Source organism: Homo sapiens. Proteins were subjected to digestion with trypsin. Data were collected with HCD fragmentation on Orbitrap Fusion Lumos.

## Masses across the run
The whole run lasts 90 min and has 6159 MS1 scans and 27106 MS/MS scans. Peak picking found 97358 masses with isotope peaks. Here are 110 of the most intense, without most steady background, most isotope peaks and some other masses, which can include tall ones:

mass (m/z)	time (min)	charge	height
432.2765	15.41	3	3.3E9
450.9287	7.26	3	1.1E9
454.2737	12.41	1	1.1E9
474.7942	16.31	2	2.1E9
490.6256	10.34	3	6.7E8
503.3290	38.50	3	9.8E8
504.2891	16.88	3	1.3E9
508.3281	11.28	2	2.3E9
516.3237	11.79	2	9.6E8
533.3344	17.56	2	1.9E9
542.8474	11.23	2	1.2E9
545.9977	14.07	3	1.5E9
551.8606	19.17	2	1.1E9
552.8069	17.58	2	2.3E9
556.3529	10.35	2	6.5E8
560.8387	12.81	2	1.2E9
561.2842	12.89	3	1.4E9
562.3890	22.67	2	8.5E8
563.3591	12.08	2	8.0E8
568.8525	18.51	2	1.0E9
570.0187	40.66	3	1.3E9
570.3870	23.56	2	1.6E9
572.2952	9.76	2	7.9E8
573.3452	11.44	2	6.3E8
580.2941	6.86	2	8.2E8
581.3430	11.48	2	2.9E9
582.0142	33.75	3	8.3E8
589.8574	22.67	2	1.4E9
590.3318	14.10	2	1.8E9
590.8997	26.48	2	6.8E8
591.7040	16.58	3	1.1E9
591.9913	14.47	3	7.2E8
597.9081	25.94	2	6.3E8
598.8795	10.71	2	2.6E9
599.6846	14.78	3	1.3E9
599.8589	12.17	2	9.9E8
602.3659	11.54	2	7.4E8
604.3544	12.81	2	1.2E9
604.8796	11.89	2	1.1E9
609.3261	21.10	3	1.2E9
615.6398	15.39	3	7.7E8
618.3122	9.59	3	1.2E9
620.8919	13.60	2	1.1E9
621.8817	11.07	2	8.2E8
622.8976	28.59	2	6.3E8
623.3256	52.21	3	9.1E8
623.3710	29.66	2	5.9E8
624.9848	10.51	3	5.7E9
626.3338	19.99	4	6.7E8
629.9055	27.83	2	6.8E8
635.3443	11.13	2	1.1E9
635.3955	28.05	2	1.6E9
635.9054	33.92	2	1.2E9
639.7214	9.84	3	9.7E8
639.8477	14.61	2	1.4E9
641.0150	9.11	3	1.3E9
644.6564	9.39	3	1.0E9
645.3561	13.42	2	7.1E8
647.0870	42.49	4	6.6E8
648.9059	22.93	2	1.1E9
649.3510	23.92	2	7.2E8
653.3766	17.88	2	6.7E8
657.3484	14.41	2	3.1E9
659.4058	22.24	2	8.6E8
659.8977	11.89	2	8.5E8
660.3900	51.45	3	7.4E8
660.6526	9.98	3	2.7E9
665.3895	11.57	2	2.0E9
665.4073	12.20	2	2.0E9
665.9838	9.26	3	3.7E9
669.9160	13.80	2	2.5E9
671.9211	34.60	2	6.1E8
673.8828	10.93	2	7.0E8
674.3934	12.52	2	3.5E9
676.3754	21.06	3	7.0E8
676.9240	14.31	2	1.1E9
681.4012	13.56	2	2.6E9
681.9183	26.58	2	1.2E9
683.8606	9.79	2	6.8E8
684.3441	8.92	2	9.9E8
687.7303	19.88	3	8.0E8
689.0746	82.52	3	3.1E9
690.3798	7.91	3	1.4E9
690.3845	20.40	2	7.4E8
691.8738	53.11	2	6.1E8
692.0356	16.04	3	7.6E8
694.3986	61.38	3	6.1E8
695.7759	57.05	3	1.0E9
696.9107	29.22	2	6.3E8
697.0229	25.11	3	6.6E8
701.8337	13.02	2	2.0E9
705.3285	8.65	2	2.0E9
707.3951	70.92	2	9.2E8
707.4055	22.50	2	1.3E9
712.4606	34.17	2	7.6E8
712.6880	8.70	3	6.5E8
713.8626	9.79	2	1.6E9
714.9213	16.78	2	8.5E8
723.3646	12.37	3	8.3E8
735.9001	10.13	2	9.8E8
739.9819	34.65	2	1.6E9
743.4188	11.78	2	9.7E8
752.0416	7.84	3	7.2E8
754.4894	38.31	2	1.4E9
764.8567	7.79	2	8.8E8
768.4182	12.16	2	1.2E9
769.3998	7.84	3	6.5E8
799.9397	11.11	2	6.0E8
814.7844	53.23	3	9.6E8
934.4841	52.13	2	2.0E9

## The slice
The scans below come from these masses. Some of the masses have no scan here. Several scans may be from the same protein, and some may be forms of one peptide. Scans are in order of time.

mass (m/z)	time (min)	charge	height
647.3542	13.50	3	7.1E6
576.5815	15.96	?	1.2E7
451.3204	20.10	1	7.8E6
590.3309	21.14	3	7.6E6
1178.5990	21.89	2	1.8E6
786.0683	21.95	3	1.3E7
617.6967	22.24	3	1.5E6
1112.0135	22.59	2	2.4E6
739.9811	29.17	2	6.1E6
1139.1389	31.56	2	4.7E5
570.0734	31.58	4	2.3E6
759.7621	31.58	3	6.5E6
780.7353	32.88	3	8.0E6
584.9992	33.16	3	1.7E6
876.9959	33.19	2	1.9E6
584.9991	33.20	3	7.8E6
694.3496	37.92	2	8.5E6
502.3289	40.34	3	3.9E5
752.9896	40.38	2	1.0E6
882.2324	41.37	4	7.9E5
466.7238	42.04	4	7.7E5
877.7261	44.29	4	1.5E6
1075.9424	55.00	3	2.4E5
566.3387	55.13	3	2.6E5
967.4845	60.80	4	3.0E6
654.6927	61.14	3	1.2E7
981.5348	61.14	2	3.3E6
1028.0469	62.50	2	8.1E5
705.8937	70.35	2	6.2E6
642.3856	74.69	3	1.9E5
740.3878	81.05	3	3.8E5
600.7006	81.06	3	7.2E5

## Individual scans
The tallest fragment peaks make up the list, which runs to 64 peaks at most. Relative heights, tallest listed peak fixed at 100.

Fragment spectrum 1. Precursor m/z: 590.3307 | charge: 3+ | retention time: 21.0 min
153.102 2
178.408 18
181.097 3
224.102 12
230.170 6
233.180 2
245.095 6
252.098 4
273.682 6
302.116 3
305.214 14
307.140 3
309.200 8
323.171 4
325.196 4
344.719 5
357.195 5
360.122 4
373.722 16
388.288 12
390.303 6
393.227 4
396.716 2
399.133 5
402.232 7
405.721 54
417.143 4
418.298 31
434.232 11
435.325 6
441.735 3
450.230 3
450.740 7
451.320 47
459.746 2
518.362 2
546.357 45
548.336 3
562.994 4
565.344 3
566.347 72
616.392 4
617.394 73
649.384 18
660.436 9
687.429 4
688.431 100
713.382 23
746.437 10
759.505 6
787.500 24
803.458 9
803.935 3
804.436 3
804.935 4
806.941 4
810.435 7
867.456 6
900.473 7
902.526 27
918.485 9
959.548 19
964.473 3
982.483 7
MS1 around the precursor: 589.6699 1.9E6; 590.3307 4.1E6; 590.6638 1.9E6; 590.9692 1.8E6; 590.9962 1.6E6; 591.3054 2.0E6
Proposed sequence: (tmtpro)-LQAAVDGPM(ox)DK(tmtpro) (very high, 99%)
Assigned peaks: 245.095 is internal PM(ox), 302.116 is internal GPM(ox), 305.214 is intact tag, 325.196 is y(3)-CH4SO^2+, 357.195 is y(3)^2+, 360.122 is internal PM(ox)D, 373.722 is y(4)-CH4SO^2+, 390.303 is a(1), 396.716 is y(4)-H2O^2+, 402.232 is y(5)-CH4SO^2+, 405.721 is y(4)^2+, 417.143 is internal DGPM(ox), 418.298 is b(1), 434.232 is y(5)^2+, 451.320 is y(1), 518.362 is a(2), 546.357 is b(2), 548.336 is y(2)-H2O, 566.347 is y(2), 617.394 is b(3), 649.384 is y(3)-CH4SO, 660.436 is a(4), 688.431 is b(4), 713.382 is y(3), 746.437 is y(4)-CH4SO, 759.505 is a(5), 787.500 is b(5), 803.458 is y(5)-CH4SO, 810.435 is y(4), 867.456 is y(5), 902.526 is b(6), 918.485 is y(6)-CH4SO, 959.548 is b(7), 964.473 is y(6)-H2O, 982.483 is y(6)

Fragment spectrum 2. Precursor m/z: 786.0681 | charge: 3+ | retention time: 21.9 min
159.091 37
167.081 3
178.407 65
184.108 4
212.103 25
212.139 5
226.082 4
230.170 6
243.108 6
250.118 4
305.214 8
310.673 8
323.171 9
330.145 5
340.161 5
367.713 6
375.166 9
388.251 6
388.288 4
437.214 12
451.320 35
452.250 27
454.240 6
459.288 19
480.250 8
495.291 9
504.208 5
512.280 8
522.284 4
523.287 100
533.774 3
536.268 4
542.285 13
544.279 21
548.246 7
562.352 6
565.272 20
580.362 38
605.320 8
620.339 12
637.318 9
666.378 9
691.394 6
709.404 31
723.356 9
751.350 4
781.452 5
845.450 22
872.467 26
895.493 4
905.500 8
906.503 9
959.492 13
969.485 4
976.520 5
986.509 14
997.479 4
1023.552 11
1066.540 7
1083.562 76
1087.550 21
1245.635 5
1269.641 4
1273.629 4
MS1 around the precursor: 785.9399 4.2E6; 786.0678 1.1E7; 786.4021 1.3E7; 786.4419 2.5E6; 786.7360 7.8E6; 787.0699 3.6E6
Proposed sequence: (tmtpro)-M(ox)APPQNQWPNYEEK(tmtpro) (very high, 99%)
Assigned peaks: 159.091 is immonium W, 184.108 is internal PN-CO, 212.103 is internal PN, 243.108 is internal QN, 305.214 is intact tag, 323.171 is internal PPQ, 340.161 is internal PQN, 375.166 is internal PNY, 437.214 is internal PPQN, 451.320 is y(1), 452.250 is b(1), 459.288 is b(2)-CH4SO, 495.291 is a(2), 504.208 is internal PNYE, 523.287 is b(2), 533.774 is y(6)-NH3^2+, 542.285 is y(6)^2+, 562.352 is y(2)-H2O, 565.272 is internal PPQNQ, 580.362 is y(2), 620.339 is b(3), 691.394 is y(3)-H2O, 709.404 is y(3), 751.350 is internal PPQNQW, 781.452 is b(5)-CH4SO, 845.450 is b(5), 872.467 is y(4), 895.493 is b(6)-CH4SO, 959.492 is b(6), 969.485 is y(5)-NH3, 986.509 is y(5), 1023.552 is b(7)-CH4SO, 1066.540 is y(6)-NH3, 1083.562 is y(6), 1087.550 is b(7), 1245.635 is a(8), 1269.641 is y(7), 1273.629 is b(8)

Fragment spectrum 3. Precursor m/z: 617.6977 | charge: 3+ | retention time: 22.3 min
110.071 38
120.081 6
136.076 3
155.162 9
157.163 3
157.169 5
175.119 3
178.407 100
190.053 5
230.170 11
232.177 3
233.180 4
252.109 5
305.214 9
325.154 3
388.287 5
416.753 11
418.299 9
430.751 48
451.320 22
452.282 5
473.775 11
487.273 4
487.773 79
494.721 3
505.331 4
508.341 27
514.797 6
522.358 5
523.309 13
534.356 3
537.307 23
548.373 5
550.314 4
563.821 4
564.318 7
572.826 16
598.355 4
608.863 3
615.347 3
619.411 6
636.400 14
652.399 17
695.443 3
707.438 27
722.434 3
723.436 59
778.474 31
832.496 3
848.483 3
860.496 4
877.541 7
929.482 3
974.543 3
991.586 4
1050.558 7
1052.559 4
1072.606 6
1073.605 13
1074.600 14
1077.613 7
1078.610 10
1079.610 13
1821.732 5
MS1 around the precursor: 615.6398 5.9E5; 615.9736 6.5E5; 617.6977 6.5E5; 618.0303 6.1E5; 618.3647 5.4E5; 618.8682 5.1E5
Proposed sequence: (tmtpro)-ISFAHNVAAQGK(tmtpro) (very high, 99%)
Assigned peaks: 110.071 is immonium H, 120.081 is immonium F, 252.109 is internal HN, 305.214 is intact tag, 418.299 is b(1), 430.751 is b(5)^2+, 451.320 is y(1), 487.773 is b(6)^2+, 505.331 is b(2), 508.341 is y(2), 537.307 is b(7)^2+, 563.821 is b(8)-H2O^2+, 564.318 is b(8)-NH3^2+, 572.826 is b(8)^2+, 636.400 is y(3), 652.399 is b(3), 695.443 is a(4), 707.438 is y(4), 723.436 is b(4), 778.474 is y(5), 832.496 is a(5), 860.496 is b(5), 877.541 is y(6), 974.543 is b(6), 991.586 is y(7), 1073.605 is b(7), 1074.600 is b(7) isotope

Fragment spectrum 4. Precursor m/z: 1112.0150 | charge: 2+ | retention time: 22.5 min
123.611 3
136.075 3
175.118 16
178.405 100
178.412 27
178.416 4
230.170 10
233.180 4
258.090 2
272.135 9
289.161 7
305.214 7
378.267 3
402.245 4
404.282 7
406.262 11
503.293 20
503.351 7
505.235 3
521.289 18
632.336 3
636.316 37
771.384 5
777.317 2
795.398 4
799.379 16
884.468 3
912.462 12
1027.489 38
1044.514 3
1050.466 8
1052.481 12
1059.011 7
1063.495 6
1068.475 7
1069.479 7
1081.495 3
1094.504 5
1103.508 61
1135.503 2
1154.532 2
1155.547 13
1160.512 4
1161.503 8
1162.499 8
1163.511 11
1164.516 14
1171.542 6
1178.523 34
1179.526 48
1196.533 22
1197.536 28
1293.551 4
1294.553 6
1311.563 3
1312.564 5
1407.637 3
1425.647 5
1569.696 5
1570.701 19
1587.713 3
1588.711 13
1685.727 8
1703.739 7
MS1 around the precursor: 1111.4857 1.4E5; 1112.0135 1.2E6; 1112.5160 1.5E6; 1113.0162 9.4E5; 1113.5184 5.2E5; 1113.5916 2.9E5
Proposed sequence: (tmtpro)-TDDYLDQP(ox)C(cam)YETINR (moderate, 75%)
Assigned peaks: 136.075 is immonium Y, 175.118 is y(1), 272.135 is y(2)-NH3, 289.161 is y(2), 305.214 is intact tag, 378.267 is a(1), 402.245 is y(3), 406.262 is b(1), 503.293 is y(4), 521.289 is b(2), 632.336 is y(5), 636.316 is b(3), 771.384 is a(4), 795.398 is y(6), 799.379 is b(4), 884.468 is a(5), 912.462 is b(5), 1027.489 is b(6), 1050.466 is y(8)-H2O, 1068.475 is y(8), 1069.479 is y(8) isotope, 1103.508 is p-NH3^2+, 1155.547 is b(7), 1178.523 is y(9)-H2O, 1179.526 is y(9)-H2O isotope, 1196.533 is y(9), 1197.536 is y(9) isotope, 1293.551 is y(10)-H2O, 1294.553 is y(10)-H2O isotope, 1311.563 is y(10), 1312.564 is y(10) isotope, 1569.696 is y(12)-H2O, 1587.713 is y(12)

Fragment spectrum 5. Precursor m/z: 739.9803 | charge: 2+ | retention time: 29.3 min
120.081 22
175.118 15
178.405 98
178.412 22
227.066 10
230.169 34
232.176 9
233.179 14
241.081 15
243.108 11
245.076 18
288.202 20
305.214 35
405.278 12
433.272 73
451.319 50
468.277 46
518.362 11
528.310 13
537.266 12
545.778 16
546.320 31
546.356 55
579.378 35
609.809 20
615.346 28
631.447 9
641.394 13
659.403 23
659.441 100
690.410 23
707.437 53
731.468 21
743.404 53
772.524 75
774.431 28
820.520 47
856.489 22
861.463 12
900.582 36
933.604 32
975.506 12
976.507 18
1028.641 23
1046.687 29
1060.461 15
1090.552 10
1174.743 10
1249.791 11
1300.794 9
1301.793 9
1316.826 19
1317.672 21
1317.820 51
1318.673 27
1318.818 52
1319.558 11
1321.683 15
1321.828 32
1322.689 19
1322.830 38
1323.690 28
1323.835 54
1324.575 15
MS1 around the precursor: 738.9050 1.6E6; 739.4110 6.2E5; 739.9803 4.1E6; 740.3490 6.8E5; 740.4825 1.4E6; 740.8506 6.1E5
Proposed sequence: (tmtpro)-QLLIQQK(tmtpro) (high, 95%) / (tmtpro)-QLLLQQK(tmtpro) (very low, 5%)
I/L variants: identical fragment masses.
Assigned peaks for the first candidate: 305.214 is intact tag, 405.278 is a(1), 433.272 is b(1), 451.319 is y(1), 518.362 is a(2), 546.356 is b(2), 579.378 is y(2), 631.447 is a(3), 659.441 is b(3), 690.410 is y(3)-NH3, 707.437 is y(3), 731.468 is p-NH3^2+, 772.524 is b(4), 820.520 is y(4), 900.582 is b(5), 933.604 is y(5), 1028.641 is b(6), 1046.687 is y(6)

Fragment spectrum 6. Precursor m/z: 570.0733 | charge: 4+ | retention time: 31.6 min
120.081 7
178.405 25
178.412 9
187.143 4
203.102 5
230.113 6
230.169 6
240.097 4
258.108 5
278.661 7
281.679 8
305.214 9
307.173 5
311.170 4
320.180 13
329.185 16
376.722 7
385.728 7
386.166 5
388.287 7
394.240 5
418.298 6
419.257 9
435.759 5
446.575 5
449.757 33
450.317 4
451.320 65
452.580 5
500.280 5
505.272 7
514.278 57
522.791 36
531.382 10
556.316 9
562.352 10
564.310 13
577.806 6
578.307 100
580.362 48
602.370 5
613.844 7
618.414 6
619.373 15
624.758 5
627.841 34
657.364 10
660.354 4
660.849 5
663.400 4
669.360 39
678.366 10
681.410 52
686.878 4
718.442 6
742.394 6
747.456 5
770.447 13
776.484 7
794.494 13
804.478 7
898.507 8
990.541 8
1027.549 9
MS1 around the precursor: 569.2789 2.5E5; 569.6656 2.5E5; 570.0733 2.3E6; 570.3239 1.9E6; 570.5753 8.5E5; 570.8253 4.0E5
Proposed sequence: (tmtpro)-NHTLQEQVTQLTEK(tmtpro) (very high, 99%)
Assigned peaks: 230.113 is internal TQ, 240.097 is internal QE-H2O, 258.108 is internal QE, 278.661 is b(2)^2+, 281.679 is y(2)-H2O^2+, 305.214 is intact tag, 320.180 is b(3)-H2O^2+, 329.185 is b(3)^2+, 376.722 is b(4)-H2O^2+, 385.728 is b(4)^2+, 386.166 is internal QEQ, 419.257 is b(1), 449.757 is b(5)^2+, 451.320 is y(1), 505.272 is b(6)-H2O^2+, 514.278 is b(6)^2+, 556.316 is b(2), 562.352 is y(2)-H2O, 578.307 is b(7)^2+, 580.362 is y(2), 627.841 is b(8)^2+, 657.364 is b(3), 663.400 is y(3)-H2O, 669.360 is b(9)-H2O^2+, 678.366 is b(9)^2+, 681.410 is y(3), 742.394 is b(10)^2+, 770.447 is b(4), 776.484 is y(4)-H2O, 794.494 is y(4), 898.507 is b(5), 1027.549 is b(6)

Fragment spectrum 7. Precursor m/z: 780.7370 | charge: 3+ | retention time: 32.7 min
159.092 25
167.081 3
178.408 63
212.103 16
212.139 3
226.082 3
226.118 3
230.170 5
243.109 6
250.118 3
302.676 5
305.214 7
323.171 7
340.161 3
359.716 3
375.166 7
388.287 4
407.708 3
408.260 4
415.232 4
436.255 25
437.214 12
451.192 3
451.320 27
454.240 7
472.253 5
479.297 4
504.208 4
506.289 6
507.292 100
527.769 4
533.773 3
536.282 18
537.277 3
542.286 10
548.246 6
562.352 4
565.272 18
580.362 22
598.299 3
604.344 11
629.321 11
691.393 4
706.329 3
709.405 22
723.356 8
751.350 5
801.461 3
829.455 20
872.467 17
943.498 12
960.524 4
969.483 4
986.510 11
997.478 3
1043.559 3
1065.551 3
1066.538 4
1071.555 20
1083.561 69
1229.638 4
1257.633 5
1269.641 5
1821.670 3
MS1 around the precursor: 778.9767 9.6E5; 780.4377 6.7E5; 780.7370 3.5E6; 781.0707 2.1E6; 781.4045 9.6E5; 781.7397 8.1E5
Against scan 2, the neutral mass is about 15.99 Da lighter. Recurring here: that scan's y(1), y(2), y(3), y(4), y(5), y(6), y(6)^2+ and y(7). Moved by the same mass: scan 2's b(1) to 436.255, b(2) to 507.292, b(3) to 604.344, b(5) to 829.455, b(6) to 943.498.
Proposed sequence: (tmtpro)-MAPPQNQWPNYEEK(tmtpro) (very high, 99%)
Assigned peaks: 159.092 is immonium W, 212.103 is internal PN, 226.118 is internal PQ, 243.109 is internal QN, 305.214 is intact tag, 323.171 is internal PPQ, 340.161 is internal PQN, 375.166 is internal PNY, 408.260 is a(1), 436.255 is b(1), 437.214 is internal PPQN, 451.320 is y(1), 479.297 is a(2), 504.208 is internal PNYE, 507.292 is b(2), 533.773 is y(6)-NH3^2+, 542.286 is y(6)^2+, 562.352 is y(2)-H2O, 565.272 is internal PPQNQ, 580.362 is y(2), 604.344 is b(3), 691.393 is y(3)-H2O, 709.405 is y(3), 751.350 is internal PPQNQW, 801.461 is a(5), 829.455 is b(5), 872.467 is y(4), 943.498 is b(6), 969.483 is y(5)-NH3, 986.510 is y(5), 1043.559 is a(7), 1065.551 is y(6)-H2O, 1066.538 is y(6)-NH3, 1071.555 is b(7), 1083.561 is y(6), 1229.638 is a(8), 1257.633 is b(8), 1269.641 is y(7)

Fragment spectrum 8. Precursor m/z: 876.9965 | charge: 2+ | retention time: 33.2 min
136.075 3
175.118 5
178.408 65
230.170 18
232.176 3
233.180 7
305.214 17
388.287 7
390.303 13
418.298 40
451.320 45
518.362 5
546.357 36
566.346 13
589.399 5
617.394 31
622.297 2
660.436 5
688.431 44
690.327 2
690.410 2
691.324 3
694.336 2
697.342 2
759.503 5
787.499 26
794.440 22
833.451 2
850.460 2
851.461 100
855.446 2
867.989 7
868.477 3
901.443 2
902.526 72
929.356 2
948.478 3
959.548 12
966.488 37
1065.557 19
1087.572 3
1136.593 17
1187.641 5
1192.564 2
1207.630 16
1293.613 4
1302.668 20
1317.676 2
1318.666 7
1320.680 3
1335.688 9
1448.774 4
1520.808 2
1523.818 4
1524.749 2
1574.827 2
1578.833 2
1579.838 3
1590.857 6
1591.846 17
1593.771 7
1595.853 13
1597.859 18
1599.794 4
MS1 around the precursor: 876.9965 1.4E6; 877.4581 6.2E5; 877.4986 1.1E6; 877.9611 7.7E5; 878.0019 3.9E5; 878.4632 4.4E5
Relative to scan 1, the neutral mass is about 15.99 Da lighter. Recurring here: scan 1's b(2), b(3), b(4), b(5), b(6), b(7), y(1) and y(2). Moved by the same mass: that scan's y(4) to 794.440, y(5) to 851.461, y(6) to 966.488.
Proposed sequence: (tmtpro)-LQAAVDGPMDK(tmtpro) (very high, 99%)
Assigned peaks: 305.214 is intact tag, 390.303 is a(1), 418.298 is b(1), 451.320 is y(1), 518.362 is a(2), 546.357 is b(2), 566.346 is y(2), 589.399 is a(3), 617.394 is b(3), 660.436 is a(4), 688.431 is b(4), 759.503 is a(5), 787.499 is b(5), 794.440 is y(4), 833.451 is y(5)-H2O, 851.461 is y(5), 867.989 is p-H2O^2+, 868.477 is p-NH3^2+, 902.526 is b(6), 948.478 is y(6)-H2O, 959.548 is b(7), 966.488 is y(6), 1065.557 is y(7), 1136.593 is y(8), 1187.641 is b(9), 1207.630 is y(9), 1302.668 is b(10), 1317.676 is y(10)-H2O, 1318.666 is y(10)-NH3, 1335.688 is y(10)
Likely co-fragmented peptide: (tmtpro)-GVTQYYAYVTER/2 at m/z 877.46, with 175.118 is y(1), 690.410 is b(4), 901.443 is y(7), 1087.572 is b(7), 1192.564 is y(9), 1293.613 is y(10)

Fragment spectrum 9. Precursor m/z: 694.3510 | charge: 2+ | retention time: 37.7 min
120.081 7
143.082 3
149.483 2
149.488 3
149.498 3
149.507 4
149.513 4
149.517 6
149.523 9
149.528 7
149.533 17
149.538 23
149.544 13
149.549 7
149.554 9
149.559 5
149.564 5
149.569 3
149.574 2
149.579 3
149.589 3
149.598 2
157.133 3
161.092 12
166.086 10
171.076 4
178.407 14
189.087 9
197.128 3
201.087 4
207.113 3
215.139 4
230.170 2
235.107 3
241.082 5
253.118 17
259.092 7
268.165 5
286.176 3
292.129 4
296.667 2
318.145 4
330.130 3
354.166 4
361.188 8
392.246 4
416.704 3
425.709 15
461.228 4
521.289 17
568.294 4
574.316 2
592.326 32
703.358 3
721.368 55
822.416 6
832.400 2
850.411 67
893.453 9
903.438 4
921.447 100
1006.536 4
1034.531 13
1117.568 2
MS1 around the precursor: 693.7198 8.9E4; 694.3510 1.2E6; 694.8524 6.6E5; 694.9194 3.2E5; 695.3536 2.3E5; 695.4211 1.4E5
Proposed sequence: (tmtpro)-SEAEEAITSF (very high, 99%)
Assigned peaks: 120.081 is immonium F, 161.092 is internal TS-CO, 166.086 is y(1), 171.076 is internal TS-H2O, 189.087 is internal TS, 197.128 is internal IT-H2O, 201.087 is internal EA, 215.139 is internal IT, 235.107 is y(2)-H2O, 241.082 is internal EE-H2O, 253.118 is y(2), 259.092 is internal EE, 268.165 is internal AIT-H2O, 286.176 is internal AIT, 330.130 is internal EAE, 354.166 is y(3), 392.246 is b(1), 521.289 is b(2), 574.316 is b(3)-H2O, 592.326 is b(3), 703.358 is b(4)-H2O, 721.368 is b(4), 822.416 is a(5), 832.400 is b(5)-H2O, 850.411 is b(5), 893.453 is a(6), 903.438 is b(6)-H2O, 921.447 is b(6), 1006.536 is a(7), 1034.531 is b(7), 1117.568 is b(8)-H2O

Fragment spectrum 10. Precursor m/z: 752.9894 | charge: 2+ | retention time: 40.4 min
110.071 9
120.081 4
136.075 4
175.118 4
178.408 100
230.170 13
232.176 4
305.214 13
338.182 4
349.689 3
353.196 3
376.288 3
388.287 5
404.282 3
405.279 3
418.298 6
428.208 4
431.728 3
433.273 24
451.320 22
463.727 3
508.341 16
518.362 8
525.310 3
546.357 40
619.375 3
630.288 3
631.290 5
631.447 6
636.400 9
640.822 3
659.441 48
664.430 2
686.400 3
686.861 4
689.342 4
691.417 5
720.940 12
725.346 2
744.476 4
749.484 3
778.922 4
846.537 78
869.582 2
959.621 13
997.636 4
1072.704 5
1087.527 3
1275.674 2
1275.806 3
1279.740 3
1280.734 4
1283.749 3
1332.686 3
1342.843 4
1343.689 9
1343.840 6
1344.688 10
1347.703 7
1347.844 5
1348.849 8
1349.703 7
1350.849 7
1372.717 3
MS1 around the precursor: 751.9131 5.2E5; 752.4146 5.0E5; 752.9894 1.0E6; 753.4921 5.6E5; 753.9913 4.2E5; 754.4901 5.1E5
Proposed sequence: (tmtpro)-QIIPLQGK(tmtpro) (very high, 99%)
Assigned peaks: 305.214 is intact tag, 405.279 is a(1), 433.273 is b(1), 451.320 is y(1), 508.341 is y(2), 518.362 is a(2), 546.357 is b(2), 619.375 is y(3)-NH3, 631.447 is a(3), 636.400 is y(3), 659.441 is b(3), 744.476 is p-NH3^2+, 749.484 is y(4), 846.537 is y(5), 869.582 is b(5), 959.621 is y(6), 997.636 is b(6), 1072.704 is y(7)

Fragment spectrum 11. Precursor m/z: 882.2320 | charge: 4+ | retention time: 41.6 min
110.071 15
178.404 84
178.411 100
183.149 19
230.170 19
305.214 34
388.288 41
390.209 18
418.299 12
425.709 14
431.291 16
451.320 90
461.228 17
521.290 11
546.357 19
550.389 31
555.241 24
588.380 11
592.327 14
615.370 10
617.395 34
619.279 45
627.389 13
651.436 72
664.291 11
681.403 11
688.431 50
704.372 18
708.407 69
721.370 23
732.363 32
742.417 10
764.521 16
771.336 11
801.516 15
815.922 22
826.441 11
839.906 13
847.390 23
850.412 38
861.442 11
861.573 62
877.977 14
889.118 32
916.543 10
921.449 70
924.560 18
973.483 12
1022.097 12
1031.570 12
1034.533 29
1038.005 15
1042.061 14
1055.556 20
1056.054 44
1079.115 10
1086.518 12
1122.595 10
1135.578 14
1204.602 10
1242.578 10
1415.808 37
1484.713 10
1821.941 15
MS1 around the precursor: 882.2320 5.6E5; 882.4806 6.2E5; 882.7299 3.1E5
Relative to scan 9, this peptide measures about 2138.21 Da heavier. Shared peaks include that scan's b(2), b(3), b(4), b(5), b(6) and b(7).
Proposed sequence: (tmtpro)-SEAEEAITSFN(deam)GHK(tmtpro)PPGSSEPITVK(tmtpro) (high, 90%) / (tmtpro)-SEAEEAITSFNGHK(tmtpro)PPGSSEPITVK(tmtpro) as its M+1 isotope (very low, 5%)
Deamidation and a 13C precursor both add about 1 Da.
Assigned peaks for the first candidate: 110.071 is immonium H, 305.214 is intact tag, 431.291 is y(5)^2+, 451.320 is y(1), 521.290 is b(2), 550.389 is y(2), 555.241 is internal PPGSSE, 592.327 is b(3), 627.389 is internal GHK(tmtpro), 651.436 is y(3), 681.403 is y(14)^3+, 704.372 is b(14)^3+, 708.407 is y(11)^2+, 721.370 is b(4), 742.417 is internal N(deam)GHK(tmtpro), 764.521 is y(4), 839.906 is b(13)^2+, 850.412 is b(5), 861.573 is y(5), 877.977 is p-NH3^4+, 889.118 is b(20)^3+, 921.449 is b(6), 924.560 is y(12)^2+, 1034.533 is b(7), 1056.054 is b(14)^2+, 1079.115 is y(15)^2+, 1135.578 is b(8), 1204.602 is b(9)-H2O, 1415.808 is y(11), 1484.713 is b(11)

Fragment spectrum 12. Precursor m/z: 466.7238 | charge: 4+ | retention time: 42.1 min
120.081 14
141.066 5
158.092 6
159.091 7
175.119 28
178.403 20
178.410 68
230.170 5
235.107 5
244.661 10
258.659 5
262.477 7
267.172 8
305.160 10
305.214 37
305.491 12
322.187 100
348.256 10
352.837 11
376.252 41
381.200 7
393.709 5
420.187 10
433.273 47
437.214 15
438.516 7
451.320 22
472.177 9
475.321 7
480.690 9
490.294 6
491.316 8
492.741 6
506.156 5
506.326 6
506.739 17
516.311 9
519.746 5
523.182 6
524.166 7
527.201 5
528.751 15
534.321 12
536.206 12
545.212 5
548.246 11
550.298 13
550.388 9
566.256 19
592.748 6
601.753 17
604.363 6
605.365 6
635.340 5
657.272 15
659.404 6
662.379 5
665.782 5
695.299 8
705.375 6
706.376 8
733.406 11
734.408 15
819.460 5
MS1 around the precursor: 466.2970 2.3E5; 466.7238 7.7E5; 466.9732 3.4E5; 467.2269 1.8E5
Proposed sequence: (tmtpro)-AGTQIENIEEDFR, carrying a calcium ion in place of two protons (+37.947 Da) at an undetermined site (high, 90%)
Assigned peaks: 120.081 is immonium F, 158.092 is y(1)-NH3, 175.119 is y(1), 305.160 is y(2)-NH3, 305.214 is intact tag, 322.187 is y(2), 348.256 is a(1), 376.252 is b(1), 420.187 is y(3)-NH3, 433.273 is b(2), 437.214 is y(3), 506.326 is a(3), 516.311 is b(3)-H2O, 523.182 is internal QIE(ca)N, 524.166 is internal E(ca)NIE, 534.321 is b(3), 536.206 is y(8)-H2O^2+, 545.212 is y(8)^2+, 548.246 is y(4)-H2O, 566.256 is y(4), 592.748 is y(9)-H2O^2+, 601.753 is y(9)^2+, 657.272 is y(10)-NH3^2+, 662.379 is b(4), 665.782 is y(10)^2+, 695.299 is y(5)

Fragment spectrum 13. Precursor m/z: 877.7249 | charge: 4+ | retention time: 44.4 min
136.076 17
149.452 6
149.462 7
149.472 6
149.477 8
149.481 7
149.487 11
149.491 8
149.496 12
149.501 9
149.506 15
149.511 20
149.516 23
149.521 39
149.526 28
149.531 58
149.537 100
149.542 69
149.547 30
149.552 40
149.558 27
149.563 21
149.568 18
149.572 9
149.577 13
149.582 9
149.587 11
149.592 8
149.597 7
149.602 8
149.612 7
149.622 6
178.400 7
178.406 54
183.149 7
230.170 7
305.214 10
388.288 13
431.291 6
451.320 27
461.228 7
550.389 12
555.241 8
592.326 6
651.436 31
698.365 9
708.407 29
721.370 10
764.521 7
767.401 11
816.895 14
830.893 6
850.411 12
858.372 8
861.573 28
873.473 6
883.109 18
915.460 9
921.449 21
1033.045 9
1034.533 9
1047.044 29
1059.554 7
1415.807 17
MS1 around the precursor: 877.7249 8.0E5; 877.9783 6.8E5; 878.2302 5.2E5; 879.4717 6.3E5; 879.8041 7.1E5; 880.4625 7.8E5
Against scan 11, the neutral mass is about 18.03 Da lighter. Recurring here: scan 11's y(1), y(2), y(3), y(4), y(5), y(5)^2+, y(11) and y(11)^2+. Shifted by that mass, divided by the ion's charge: scan 11's b(13)^2+ to 830.893, b(14)^2+ to 1047.044, b(14)^3+ to 698.365, b(20)^3+ to 883.109.
Proposed sequence: (tmtpro)-SEAEEAITSFN(-nh3)GHK(tmtpro)PPGSSEPITVK(tmtpro) (moderate, 70%)
Assigned peaks: 305.214 is intact tag, 431.291 is y(5)^2+, 451.320 is y(1), 550.389 is y(2), 555.241 is internal PPGSSE, 592.326 is b(3), 651.436 is y(3), 698.365 is b(14)^3+, 708.407 is y(11)^2+, 721.370 is b(4), 764.521 is y(4), 830.893 is b(13)^2+, 850.411 is b(5), 861.573 is y(5), 873.473 is p-NH3^4+, 883.109 is b(20)^3+, 915.460 is b(21)^3+, 921.449 is b(6), 1034.533 is b(7), 1047.044 is b(14)^2+, 1415.807 is y(11)

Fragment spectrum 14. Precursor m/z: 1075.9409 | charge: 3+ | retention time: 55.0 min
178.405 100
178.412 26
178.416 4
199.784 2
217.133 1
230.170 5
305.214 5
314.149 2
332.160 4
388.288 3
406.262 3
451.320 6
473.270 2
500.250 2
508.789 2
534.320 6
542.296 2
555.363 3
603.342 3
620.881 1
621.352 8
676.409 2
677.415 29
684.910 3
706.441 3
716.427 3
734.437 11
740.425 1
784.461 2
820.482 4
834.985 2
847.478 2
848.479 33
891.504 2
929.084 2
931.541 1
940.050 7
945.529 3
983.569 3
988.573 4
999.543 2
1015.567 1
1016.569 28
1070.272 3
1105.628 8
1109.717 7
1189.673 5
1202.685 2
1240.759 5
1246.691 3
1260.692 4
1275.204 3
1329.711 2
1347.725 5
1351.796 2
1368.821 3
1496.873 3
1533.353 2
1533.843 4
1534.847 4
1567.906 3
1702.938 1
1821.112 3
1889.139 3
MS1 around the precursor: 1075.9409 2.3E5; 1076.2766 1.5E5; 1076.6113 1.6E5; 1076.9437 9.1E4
Proposed sequence: (tmtpro)-TQSLNPAPFSPLTAQQMK(tmtpro)PEK(tmtpro) (very high, 99%)
Assigned peaks: 305.214 is intact tag, 314.149 is internal PFS-H2O, 332.160 is internal PFS, 406.262 is b(1), 451.320 is y(1), 500.250 is internal PAPFS, 534.320 is b(2), 542.296 is internal PFSPL, 555.363 is y(4)^2+, 603.342 is b(3)-H2O, 620.881 is y(5)^2+, 621.352 is b(3), 677.415 is y(3), 684.910 is y(6)^2+, 706.441 is a(4), 716.427 is b(4)-H2O, 734.437 is b(4), 740.425 is y(7)-NH3^2+, 784.461 is y(8)^2+, 820.482 is a(5), 834.985 is y(9)^2+, 848.479 is b(5), 931.541 is y(11)-NH3^2+, 940.050 is y(11)^2+, 945.529 is b(6), 983.569 is y(12)^2+, 988.573 is a(7), 999.543 is b(7)-NH3, 1016.569 is b(7), 1070.272 is p-NH3^3+, 1105.628 is y(14)^2+, 1109.717 is y(4), 1189.673 is y(16)^2+, 1240.759 is y(5), 1246.691 is y(17)^2+, 1260.692 is b(9), 1275.204 is b(18)^2+, 1329.711 is b(10)-H2O, 1347.725 is b(10), 1351.796 is y(6)-NH3, 1368.821 is y(6), 1496.873 is y(7), 1567.906 is y(8)

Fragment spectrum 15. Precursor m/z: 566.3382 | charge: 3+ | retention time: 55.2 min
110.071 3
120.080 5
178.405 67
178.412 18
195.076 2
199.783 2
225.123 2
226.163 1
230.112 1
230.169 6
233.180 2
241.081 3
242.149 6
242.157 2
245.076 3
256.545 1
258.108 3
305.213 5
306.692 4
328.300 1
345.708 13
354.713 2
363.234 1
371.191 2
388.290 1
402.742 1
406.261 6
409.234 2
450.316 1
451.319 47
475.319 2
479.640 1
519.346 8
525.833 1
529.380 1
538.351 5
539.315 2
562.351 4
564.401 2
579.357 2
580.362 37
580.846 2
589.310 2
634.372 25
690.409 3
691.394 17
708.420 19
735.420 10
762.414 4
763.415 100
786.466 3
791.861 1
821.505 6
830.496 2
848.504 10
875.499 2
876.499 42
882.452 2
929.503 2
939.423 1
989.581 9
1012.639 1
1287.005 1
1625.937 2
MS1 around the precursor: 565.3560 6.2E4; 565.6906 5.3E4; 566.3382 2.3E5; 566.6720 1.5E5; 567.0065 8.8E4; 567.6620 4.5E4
Proposed sequence: (tmtpro)-TLDEILQEK(tmtpro) (very high, 99%)
Assigned peaks: 226.163 is y(1)^2+, 230.112 is internal QE-CO, 242.149 is internal LQ, 245.076 is internal DE, 258.108 is internal QE, 305.213 is intact tag, 345.708 is y(3)-H2O^2+, 354.713 is y(3)^2+, 371.191 is internal LQE, 402.742 is y(4)-NH3^2+, 406.261 is b(1), 451.319 is y(1), 519.346 is b(2), 562.351 is y(2)-H2O, 580.362 is y(2), 634.372 is b(3), 690.409 is y(3)-H2O, 691.394 is y(3)-NH3, 708.420 is y(3), 735.420 is a(4), 763.415 is b(4), 821.505 is y(4), 848.504 is a(5), 876.499 is b(5), 989.581 is b(6)

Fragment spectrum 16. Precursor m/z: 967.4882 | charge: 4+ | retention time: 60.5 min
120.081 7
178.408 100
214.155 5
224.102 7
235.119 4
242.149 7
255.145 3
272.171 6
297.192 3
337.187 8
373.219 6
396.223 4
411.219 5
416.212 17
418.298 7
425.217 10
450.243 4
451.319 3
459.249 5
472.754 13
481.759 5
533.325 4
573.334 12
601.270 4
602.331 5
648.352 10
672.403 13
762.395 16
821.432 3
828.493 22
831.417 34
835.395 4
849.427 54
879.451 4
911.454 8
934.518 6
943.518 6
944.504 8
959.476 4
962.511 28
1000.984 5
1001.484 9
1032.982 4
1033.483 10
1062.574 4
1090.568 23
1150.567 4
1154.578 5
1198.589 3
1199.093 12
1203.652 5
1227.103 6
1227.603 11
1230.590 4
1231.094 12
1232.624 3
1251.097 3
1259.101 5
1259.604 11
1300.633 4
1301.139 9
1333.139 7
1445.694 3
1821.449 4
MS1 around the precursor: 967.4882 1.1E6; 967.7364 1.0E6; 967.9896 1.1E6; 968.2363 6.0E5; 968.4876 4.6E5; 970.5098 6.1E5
Proposed sequence: (tmtpro)-LDDNSIQLFGPGIQPHHC(cam)DLTNM(ox)DGVVTVTPR (very high, 98%)
Assigned peaks: 120.081 is immonium F, 214.155 is internal IQ-CO, 235.119 is internal PH, 242.149 is internal IQ, 255.145 is y(2)-NH3, 272.171 is y(2), 373.219 is y(3), 396.223 is internal PGIQ, 418.298 is b(1), 533.325 is b(2), 573.334 is y(5), 648.352 is b(3), 672.403 is y(6), 762.395 is b(4), 821.432 is a(5), 828.493 is y(8), 831.417 is b(5)-H2O, 849.427 is b(5), 934.518 is a(6), 943.518 is y(9), 944.504 is b(6)-H2O, 962.511 is b(6), 1000.984 is y(18)-CH4SO^2+, 1001.484 is y(18)-CH4SO^2+ isotope, 1032.982 is y(18)^2+, 1033.483 is y(18)^2+ isotope, 1062.574 is a(7), 1090.568 is b(7), 1198.589 is y(22)-CH4SO^2+, 1203.652 is b(8), 1227.103 is y(23)-CH4SO^2+, 1227.603 is y(23)-CH4SO^2+ isotope, 1230.590 is y(22)^2+, 1231.094 is y(22)^2+ isotope, 1259.101 is y(23)^2+, 1259.604 is y(23)^2+ isotope

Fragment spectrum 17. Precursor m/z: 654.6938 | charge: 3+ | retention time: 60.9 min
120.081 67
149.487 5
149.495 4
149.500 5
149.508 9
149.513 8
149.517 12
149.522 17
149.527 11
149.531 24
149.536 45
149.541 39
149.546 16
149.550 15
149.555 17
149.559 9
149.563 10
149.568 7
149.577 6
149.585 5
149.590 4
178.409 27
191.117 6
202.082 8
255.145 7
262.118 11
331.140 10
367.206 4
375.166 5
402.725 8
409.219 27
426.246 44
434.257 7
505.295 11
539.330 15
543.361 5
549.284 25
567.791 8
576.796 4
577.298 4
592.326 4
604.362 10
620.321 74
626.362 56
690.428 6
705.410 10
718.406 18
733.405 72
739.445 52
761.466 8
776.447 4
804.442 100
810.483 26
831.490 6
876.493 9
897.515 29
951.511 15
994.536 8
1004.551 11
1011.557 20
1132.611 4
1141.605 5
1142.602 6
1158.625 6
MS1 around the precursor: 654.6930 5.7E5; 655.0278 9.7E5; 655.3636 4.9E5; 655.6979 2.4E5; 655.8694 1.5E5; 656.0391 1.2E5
Proposed sequence: (tmtpro)-EDALAFNSAISLPGPR (very high, 99%)
Assigned peaks: 120.081 is immonium F, 202.082 is internal NS, 255.145 is y(2)-NH3, 262.118 is internal FN, 409.219 is y(4)-NH3, 426.246 is y(4), 434.257 is b(1), 539.330 is y(5), 549.284 is b(2), 592.326 is a(3), 620.321 is b(3), 626.362 is y(6), 705.410 is a(4), 733.405 is b(4), 739.445 is y(7), 776.447 is a(5), 804.442 is b(5), 810.483 is y(8), 897.515 is y(9), 951.511 is b(6), 994.536 is y(10)-NH3, 1011.557 is y(10), 1141.605 is y(11)-NH3, 1142.602 is y(11)-NH3 isotope, 1158.625 is y(11)

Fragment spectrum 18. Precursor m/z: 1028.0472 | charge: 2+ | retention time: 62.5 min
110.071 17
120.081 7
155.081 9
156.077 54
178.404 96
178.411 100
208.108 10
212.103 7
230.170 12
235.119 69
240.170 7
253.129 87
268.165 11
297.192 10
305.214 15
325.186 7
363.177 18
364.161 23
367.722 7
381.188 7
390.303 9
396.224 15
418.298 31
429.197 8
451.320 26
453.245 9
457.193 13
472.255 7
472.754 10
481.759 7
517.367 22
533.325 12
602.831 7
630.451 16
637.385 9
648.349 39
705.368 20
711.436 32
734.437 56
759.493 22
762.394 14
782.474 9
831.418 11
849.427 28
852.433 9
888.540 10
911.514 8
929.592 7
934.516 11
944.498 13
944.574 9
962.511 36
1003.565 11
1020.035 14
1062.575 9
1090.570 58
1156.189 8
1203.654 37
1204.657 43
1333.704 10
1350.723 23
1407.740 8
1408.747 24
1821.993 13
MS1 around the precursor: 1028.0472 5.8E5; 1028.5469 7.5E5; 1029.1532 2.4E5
Against scan 16, the neutral mass is about 1811.84 Da lighter. The peaks in common include that scan's b(1), b(2), b(3), b(4), b(5), b(6), b(7) and b(8).
Proposed sequence: (tmtpro)-LDDNSIQLFGPGIQPH (very high, 99%)
Assigned peaks: 110.071 is immonium H, 120.081 is immonium F, 155.081 is internal GP, 156.077 is y(1), 212.103 is internal GPG, 235.119 is y(2)-H2O, 253.129 is y(2), 268.165 is internal PGI, 305.214 is intact tag, 325.186 is internal GPGI, 363.177 is y(3)-H2O, 364.161 is y(3)-NH3, 381.188 is y(3), 390.303 is a(1), 396.224 is internal PGIQ, 418.298 is b(1), 533.325 is b(2), 648.349 is b(3), 705.368 is y(7), 762.394 is b(4), 831.418 is b(5)-H2O, 849.427 is b(5), 852.433 is y(8), 934.516 is a(6), 944.498 is b(6)-H2O, 962.511 is b(6), 1062.575 is a(7), 1090.570 is b(7), 1203.654 is b(8), 1204.657 is b(8) isotope, 1333.704 is b(9)-NH3, 1350.723 is b(9), 1407.740 is b(10)

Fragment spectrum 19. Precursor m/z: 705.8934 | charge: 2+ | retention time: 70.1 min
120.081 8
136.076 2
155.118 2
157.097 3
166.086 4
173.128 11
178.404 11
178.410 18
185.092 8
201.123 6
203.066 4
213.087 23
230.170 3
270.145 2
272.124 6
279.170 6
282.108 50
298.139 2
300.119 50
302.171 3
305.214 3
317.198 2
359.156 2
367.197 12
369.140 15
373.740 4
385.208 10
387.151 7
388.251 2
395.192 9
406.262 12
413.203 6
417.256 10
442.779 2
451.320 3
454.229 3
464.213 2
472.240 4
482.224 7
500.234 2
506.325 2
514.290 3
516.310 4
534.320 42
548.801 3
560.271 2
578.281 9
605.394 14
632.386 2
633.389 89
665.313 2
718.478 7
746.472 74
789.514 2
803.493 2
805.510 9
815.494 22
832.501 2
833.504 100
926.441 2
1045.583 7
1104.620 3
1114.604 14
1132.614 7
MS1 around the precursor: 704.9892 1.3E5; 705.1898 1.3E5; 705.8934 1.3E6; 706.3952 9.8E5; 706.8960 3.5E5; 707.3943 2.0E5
Proposed sequence: (tmtpro)-TQVLSPDSLF (very high, 99%)
Assigned peaks: 120.081 is immonium F, 157.097 is internal SP-CO, 166.086 is y(1), 173.128 is internal LS-CO, 185.092 is internal SP, 201.123 is internal LS, 203.066 is internal DS, 213.087 is internal PD, 279.170 is y(2), 282.108 is internal SPD-H2O, 300.119 is internal SPD, 305.214 is intact tag, 387.151 is internal SPDS, 406.262 is b(1), 413.203 is internal LSPD, 506.325 is a(2), 516.310 is b(2)-H2O, 534.320 is b(2), 560.271 is y(5)-H2O, 578.281 is y(5), 605.394 is a(3), 633.389 is b(3), 665.313 is y(6), 718.478 is a(4), 746.472 is b(4), 805.510 is a(5), 815.494 is b(5)-H2O, 833.504 is b(5), 1045.583 is b(7), 1104.620 is a(8), 1114.604 is b(8)-H2O, 1132.614 is b(8)

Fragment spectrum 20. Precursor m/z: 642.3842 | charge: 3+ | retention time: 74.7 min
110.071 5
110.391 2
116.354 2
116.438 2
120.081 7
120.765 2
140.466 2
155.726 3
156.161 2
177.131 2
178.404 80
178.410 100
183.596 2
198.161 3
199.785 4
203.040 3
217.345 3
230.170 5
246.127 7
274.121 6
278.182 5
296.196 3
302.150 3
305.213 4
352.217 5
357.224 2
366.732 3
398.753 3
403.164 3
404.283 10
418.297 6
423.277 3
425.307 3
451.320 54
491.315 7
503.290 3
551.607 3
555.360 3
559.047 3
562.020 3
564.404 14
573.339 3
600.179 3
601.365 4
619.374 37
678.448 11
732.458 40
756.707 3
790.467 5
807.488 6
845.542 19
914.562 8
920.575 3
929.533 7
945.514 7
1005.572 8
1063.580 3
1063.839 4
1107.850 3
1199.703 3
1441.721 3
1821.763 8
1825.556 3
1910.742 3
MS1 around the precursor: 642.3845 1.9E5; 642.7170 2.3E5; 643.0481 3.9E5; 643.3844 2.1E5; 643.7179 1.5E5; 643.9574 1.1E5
Proposed sequence: (tmtpro)-VSQLLC(cam)LENIK(tmtpro) (very high, 99%)
Assigned peaks: 305.213 is intact tag, 403.164 is internal C(cam)LE, 404.283 is b(1), 451.320 is y(1), 491.315 is b(2), 564.404 is y(2), 601.365 is b(3)-H2O, 619.374 is b(3), 678.448 is y(3), 732.458 is b(4), 790.467 is y(4)-NH3, 807.488 is y(4), 845.542 is b(5), 920.575 is y(5), 1005.572 is b(6), 1063.580 is y(6)-NH3

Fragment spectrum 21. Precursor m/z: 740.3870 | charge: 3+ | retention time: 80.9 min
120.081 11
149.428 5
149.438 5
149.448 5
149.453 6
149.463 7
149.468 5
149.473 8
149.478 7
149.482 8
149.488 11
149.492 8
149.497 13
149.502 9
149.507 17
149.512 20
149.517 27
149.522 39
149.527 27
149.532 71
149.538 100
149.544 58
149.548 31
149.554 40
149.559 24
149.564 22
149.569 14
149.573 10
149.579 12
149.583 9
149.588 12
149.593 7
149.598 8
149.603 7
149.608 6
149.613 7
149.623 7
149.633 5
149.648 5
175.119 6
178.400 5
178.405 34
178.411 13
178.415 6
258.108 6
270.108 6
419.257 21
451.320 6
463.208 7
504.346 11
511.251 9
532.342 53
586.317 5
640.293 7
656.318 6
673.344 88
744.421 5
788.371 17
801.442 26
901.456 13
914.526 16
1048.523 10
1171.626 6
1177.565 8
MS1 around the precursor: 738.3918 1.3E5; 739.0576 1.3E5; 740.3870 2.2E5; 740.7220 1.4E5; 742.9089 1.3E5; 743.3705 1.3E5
Proposed sequence: (tmtpro)-NIPN(deam)GLQEFLDPLC(cam)QR (high, 95%)
Assigned peaks: 120.081 is immonium F, 175.119 is y(1), 270.108 is internal PN(deam)G, 419.257 is b(1), 463.208 is y(3), 504.346 is a(2), 511.251 is internal PN(deam)GLQ, 532.342 is b(2), 640.293 is internal PN(deam)GLQE, 656.318 is y(5)-NH3, 673.344 is y(5), 744.421 is b(4), 788.371 is y(6), 801.442 is b(5), 901.456 is y(7), 914.526 is b(6), 1048.523 is y(8), 1171.626 is b(8), 1177.565 is y(9)

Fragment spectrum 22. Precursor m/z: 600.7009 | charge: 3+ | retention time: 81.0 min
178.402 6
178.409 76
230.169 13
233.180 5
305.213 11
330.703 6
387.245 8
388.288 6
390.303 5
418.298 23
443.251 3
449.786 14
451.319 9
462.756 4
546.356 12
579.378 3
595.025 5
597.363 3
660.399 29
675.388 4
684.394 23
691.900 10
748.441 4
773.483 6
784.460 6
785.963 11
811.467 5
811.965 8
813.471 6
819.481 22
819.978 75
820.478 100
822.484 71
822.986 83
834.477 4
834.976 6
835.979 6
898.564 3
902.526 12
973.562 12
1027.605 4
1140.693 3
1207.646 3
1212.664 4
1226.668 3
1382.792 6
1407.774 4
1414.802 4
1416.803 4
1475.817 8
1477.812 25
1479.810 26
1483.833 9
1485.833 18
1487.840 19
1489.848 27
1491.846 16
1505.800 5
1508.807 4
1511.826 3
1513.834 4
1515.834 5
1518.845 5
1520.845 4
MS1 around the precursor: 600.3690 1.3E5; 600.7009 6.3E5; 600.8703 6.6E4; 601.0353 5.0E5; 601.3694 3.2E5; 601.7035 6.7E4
Proposed sequence: unassigned

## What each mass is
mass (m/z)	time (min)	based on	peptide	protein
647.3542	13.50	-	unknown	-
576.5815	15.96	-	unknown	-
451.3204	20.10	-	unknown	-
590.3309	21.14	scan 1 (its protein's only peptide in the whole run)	(tmtpro)-LQAAVDGPM(ox)DK(tmtpro)	BCAP31 (rests on one peptide)
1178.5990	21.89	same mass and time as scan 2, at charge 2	(tmtpro)-M(ox)APPQNQWPNYEEK(tmtpro)	AFDN
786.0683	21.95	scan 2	(tmtpro)-M(ox)APPQNQWPNYEEK(tmtpro)	AFDN
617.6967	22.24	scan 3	(tmtpro)-ISFAHNVAAQGK(tmtpro)	GDI2
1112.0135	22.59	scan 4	(tmtpro)-TDDYLDQP(ox)C(cam)YETINR (uncertain)	GDI2, if the peptide is right
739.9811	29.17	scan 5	(tmtpro)-QLLIQQK(tmtpro)	EEA1 (or a close relative)
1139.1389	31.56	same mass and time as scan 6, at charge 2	(tmtpro)-NHTLQEQVTQLTEK(tmtpro)	EEA1
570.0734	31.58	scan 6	(tmtpro)-NHTLQEQVTQLTEK(tmtpro)	EEA1
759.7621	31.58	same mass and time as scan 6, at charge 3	(tmtpro)-NHTLQEQVTQLTEK(tmtpro)	EEA1
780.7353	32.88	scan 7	(tmtpro)-MAPPQNQWPNYEEK(tmtpro)	AFDN
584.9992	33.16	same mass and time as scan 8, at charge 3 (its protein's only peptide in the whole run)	(tmtpro)-LQAAVDGPMDK(tmtpro)	BCAP31 (rests on one peptide)
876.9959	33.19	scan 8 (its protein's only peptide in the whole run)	(tmtpro)-LQAAVDGPMDK(tmtpro)	BCAP31 (rests on one peptide)
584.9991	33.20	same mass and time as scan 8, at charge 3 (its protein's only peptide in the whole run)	(tmtpro)-LQAAVDGPMDK(tmtpro)	BCAP31 (rests on one peptide)
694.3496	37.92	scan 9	(tmtpro)-SEAEEAITSF	ELAVL1
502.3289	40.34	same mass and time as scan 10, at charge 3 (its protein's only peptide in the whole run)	(tmtpro)-QIIPLQGK(tmtpro)	ANO8 (rests on one peptide)
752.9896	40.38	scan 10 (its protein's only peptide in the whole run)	(tmtpro)-QIIPLQGK(tmtpro)	ANO8 (rests on one peptide)
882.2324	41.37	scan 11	(tmtpro)-SEAEEAITSFN(deam)GHK(tmtpro)PPGSSEPITVK(tmtpro)	ELAVL1
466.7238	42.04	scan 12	(tmtpro)-AGTQIENIEEDFR plus a calcium ion in place of two protons (+37.947 Da), site not determined	ACTN1 (or a close relative)
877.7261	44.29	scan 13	(tmtpro)-SEAEEAITSFN(-nh3)GHK(tmtpro)PPGSSEPITVK(tmtpro) (uncertain)	ELAVL1, if the peptide is right
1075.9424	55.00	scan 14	(tmtpro)-TQSLNPAPFSPLTAQQMK(tmtpro)PEK(tmtpro)	AFDN
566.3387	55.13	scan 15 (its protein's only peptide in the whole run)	(tmtpro)-TLDEILQEK(tmtpro)	CDK11B (or a close relative) (rests on one peptide)
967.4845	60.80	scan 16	(tmtpro)-LDDNSIQLFGPGIQPHHC(cam)DLTNM(ox)DGVVTVTPR	AFDN
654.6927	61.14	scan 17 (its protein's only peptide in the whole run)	(tmtpro)-EDALAFNSAISLPGPR	CCNA2 (rests on one peptide)
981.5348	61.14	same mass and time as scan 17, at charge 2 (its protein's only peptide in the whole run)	(tmtpro)-EDALAFNSAISLPGPR	CCNA2 (rests on one peptide)
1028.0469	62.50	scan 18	(tmtpro)-LDDNSIQLFGPGIQPH	AFDN
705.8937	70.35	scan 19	(tmtpro)-TQVLSPDSLF	AFDN
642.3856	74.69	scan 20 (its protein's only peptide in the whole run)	(tmtpro)-VSQLLC(cam)LENIK(tmtpro)	ARL6 (rests on one peptide)
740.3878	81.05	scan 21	(tmtpro)-NIPN(deam)GLQEFLDPLC(cam)QR	AFDN
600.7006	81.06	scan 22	unknown	-

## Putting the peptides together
- Scans 2, 7, 14, 16, 18, 19 and 21: 6 peptides of Afadin (AFDN, P55196). These scans cover residues 433-464, 947-962, 1242-1255, 1446-1466 and 1717-1726 of its 1824 residues.
- Scans 5 and 6: 2 peptides of Early endosome antigen 1 (EEA1, Q15075). These scans cover residues 570-583 and 1166-1172 of its 1411 residues. 1 of the peptides could also come from a close relative.
- Scans 9 and 11: 2 peptides of ELAV-like protein 1 (ELAVL1, Q15717). These scans cover residues 158-182 of its 326 residues. Scan 13 may belong here too.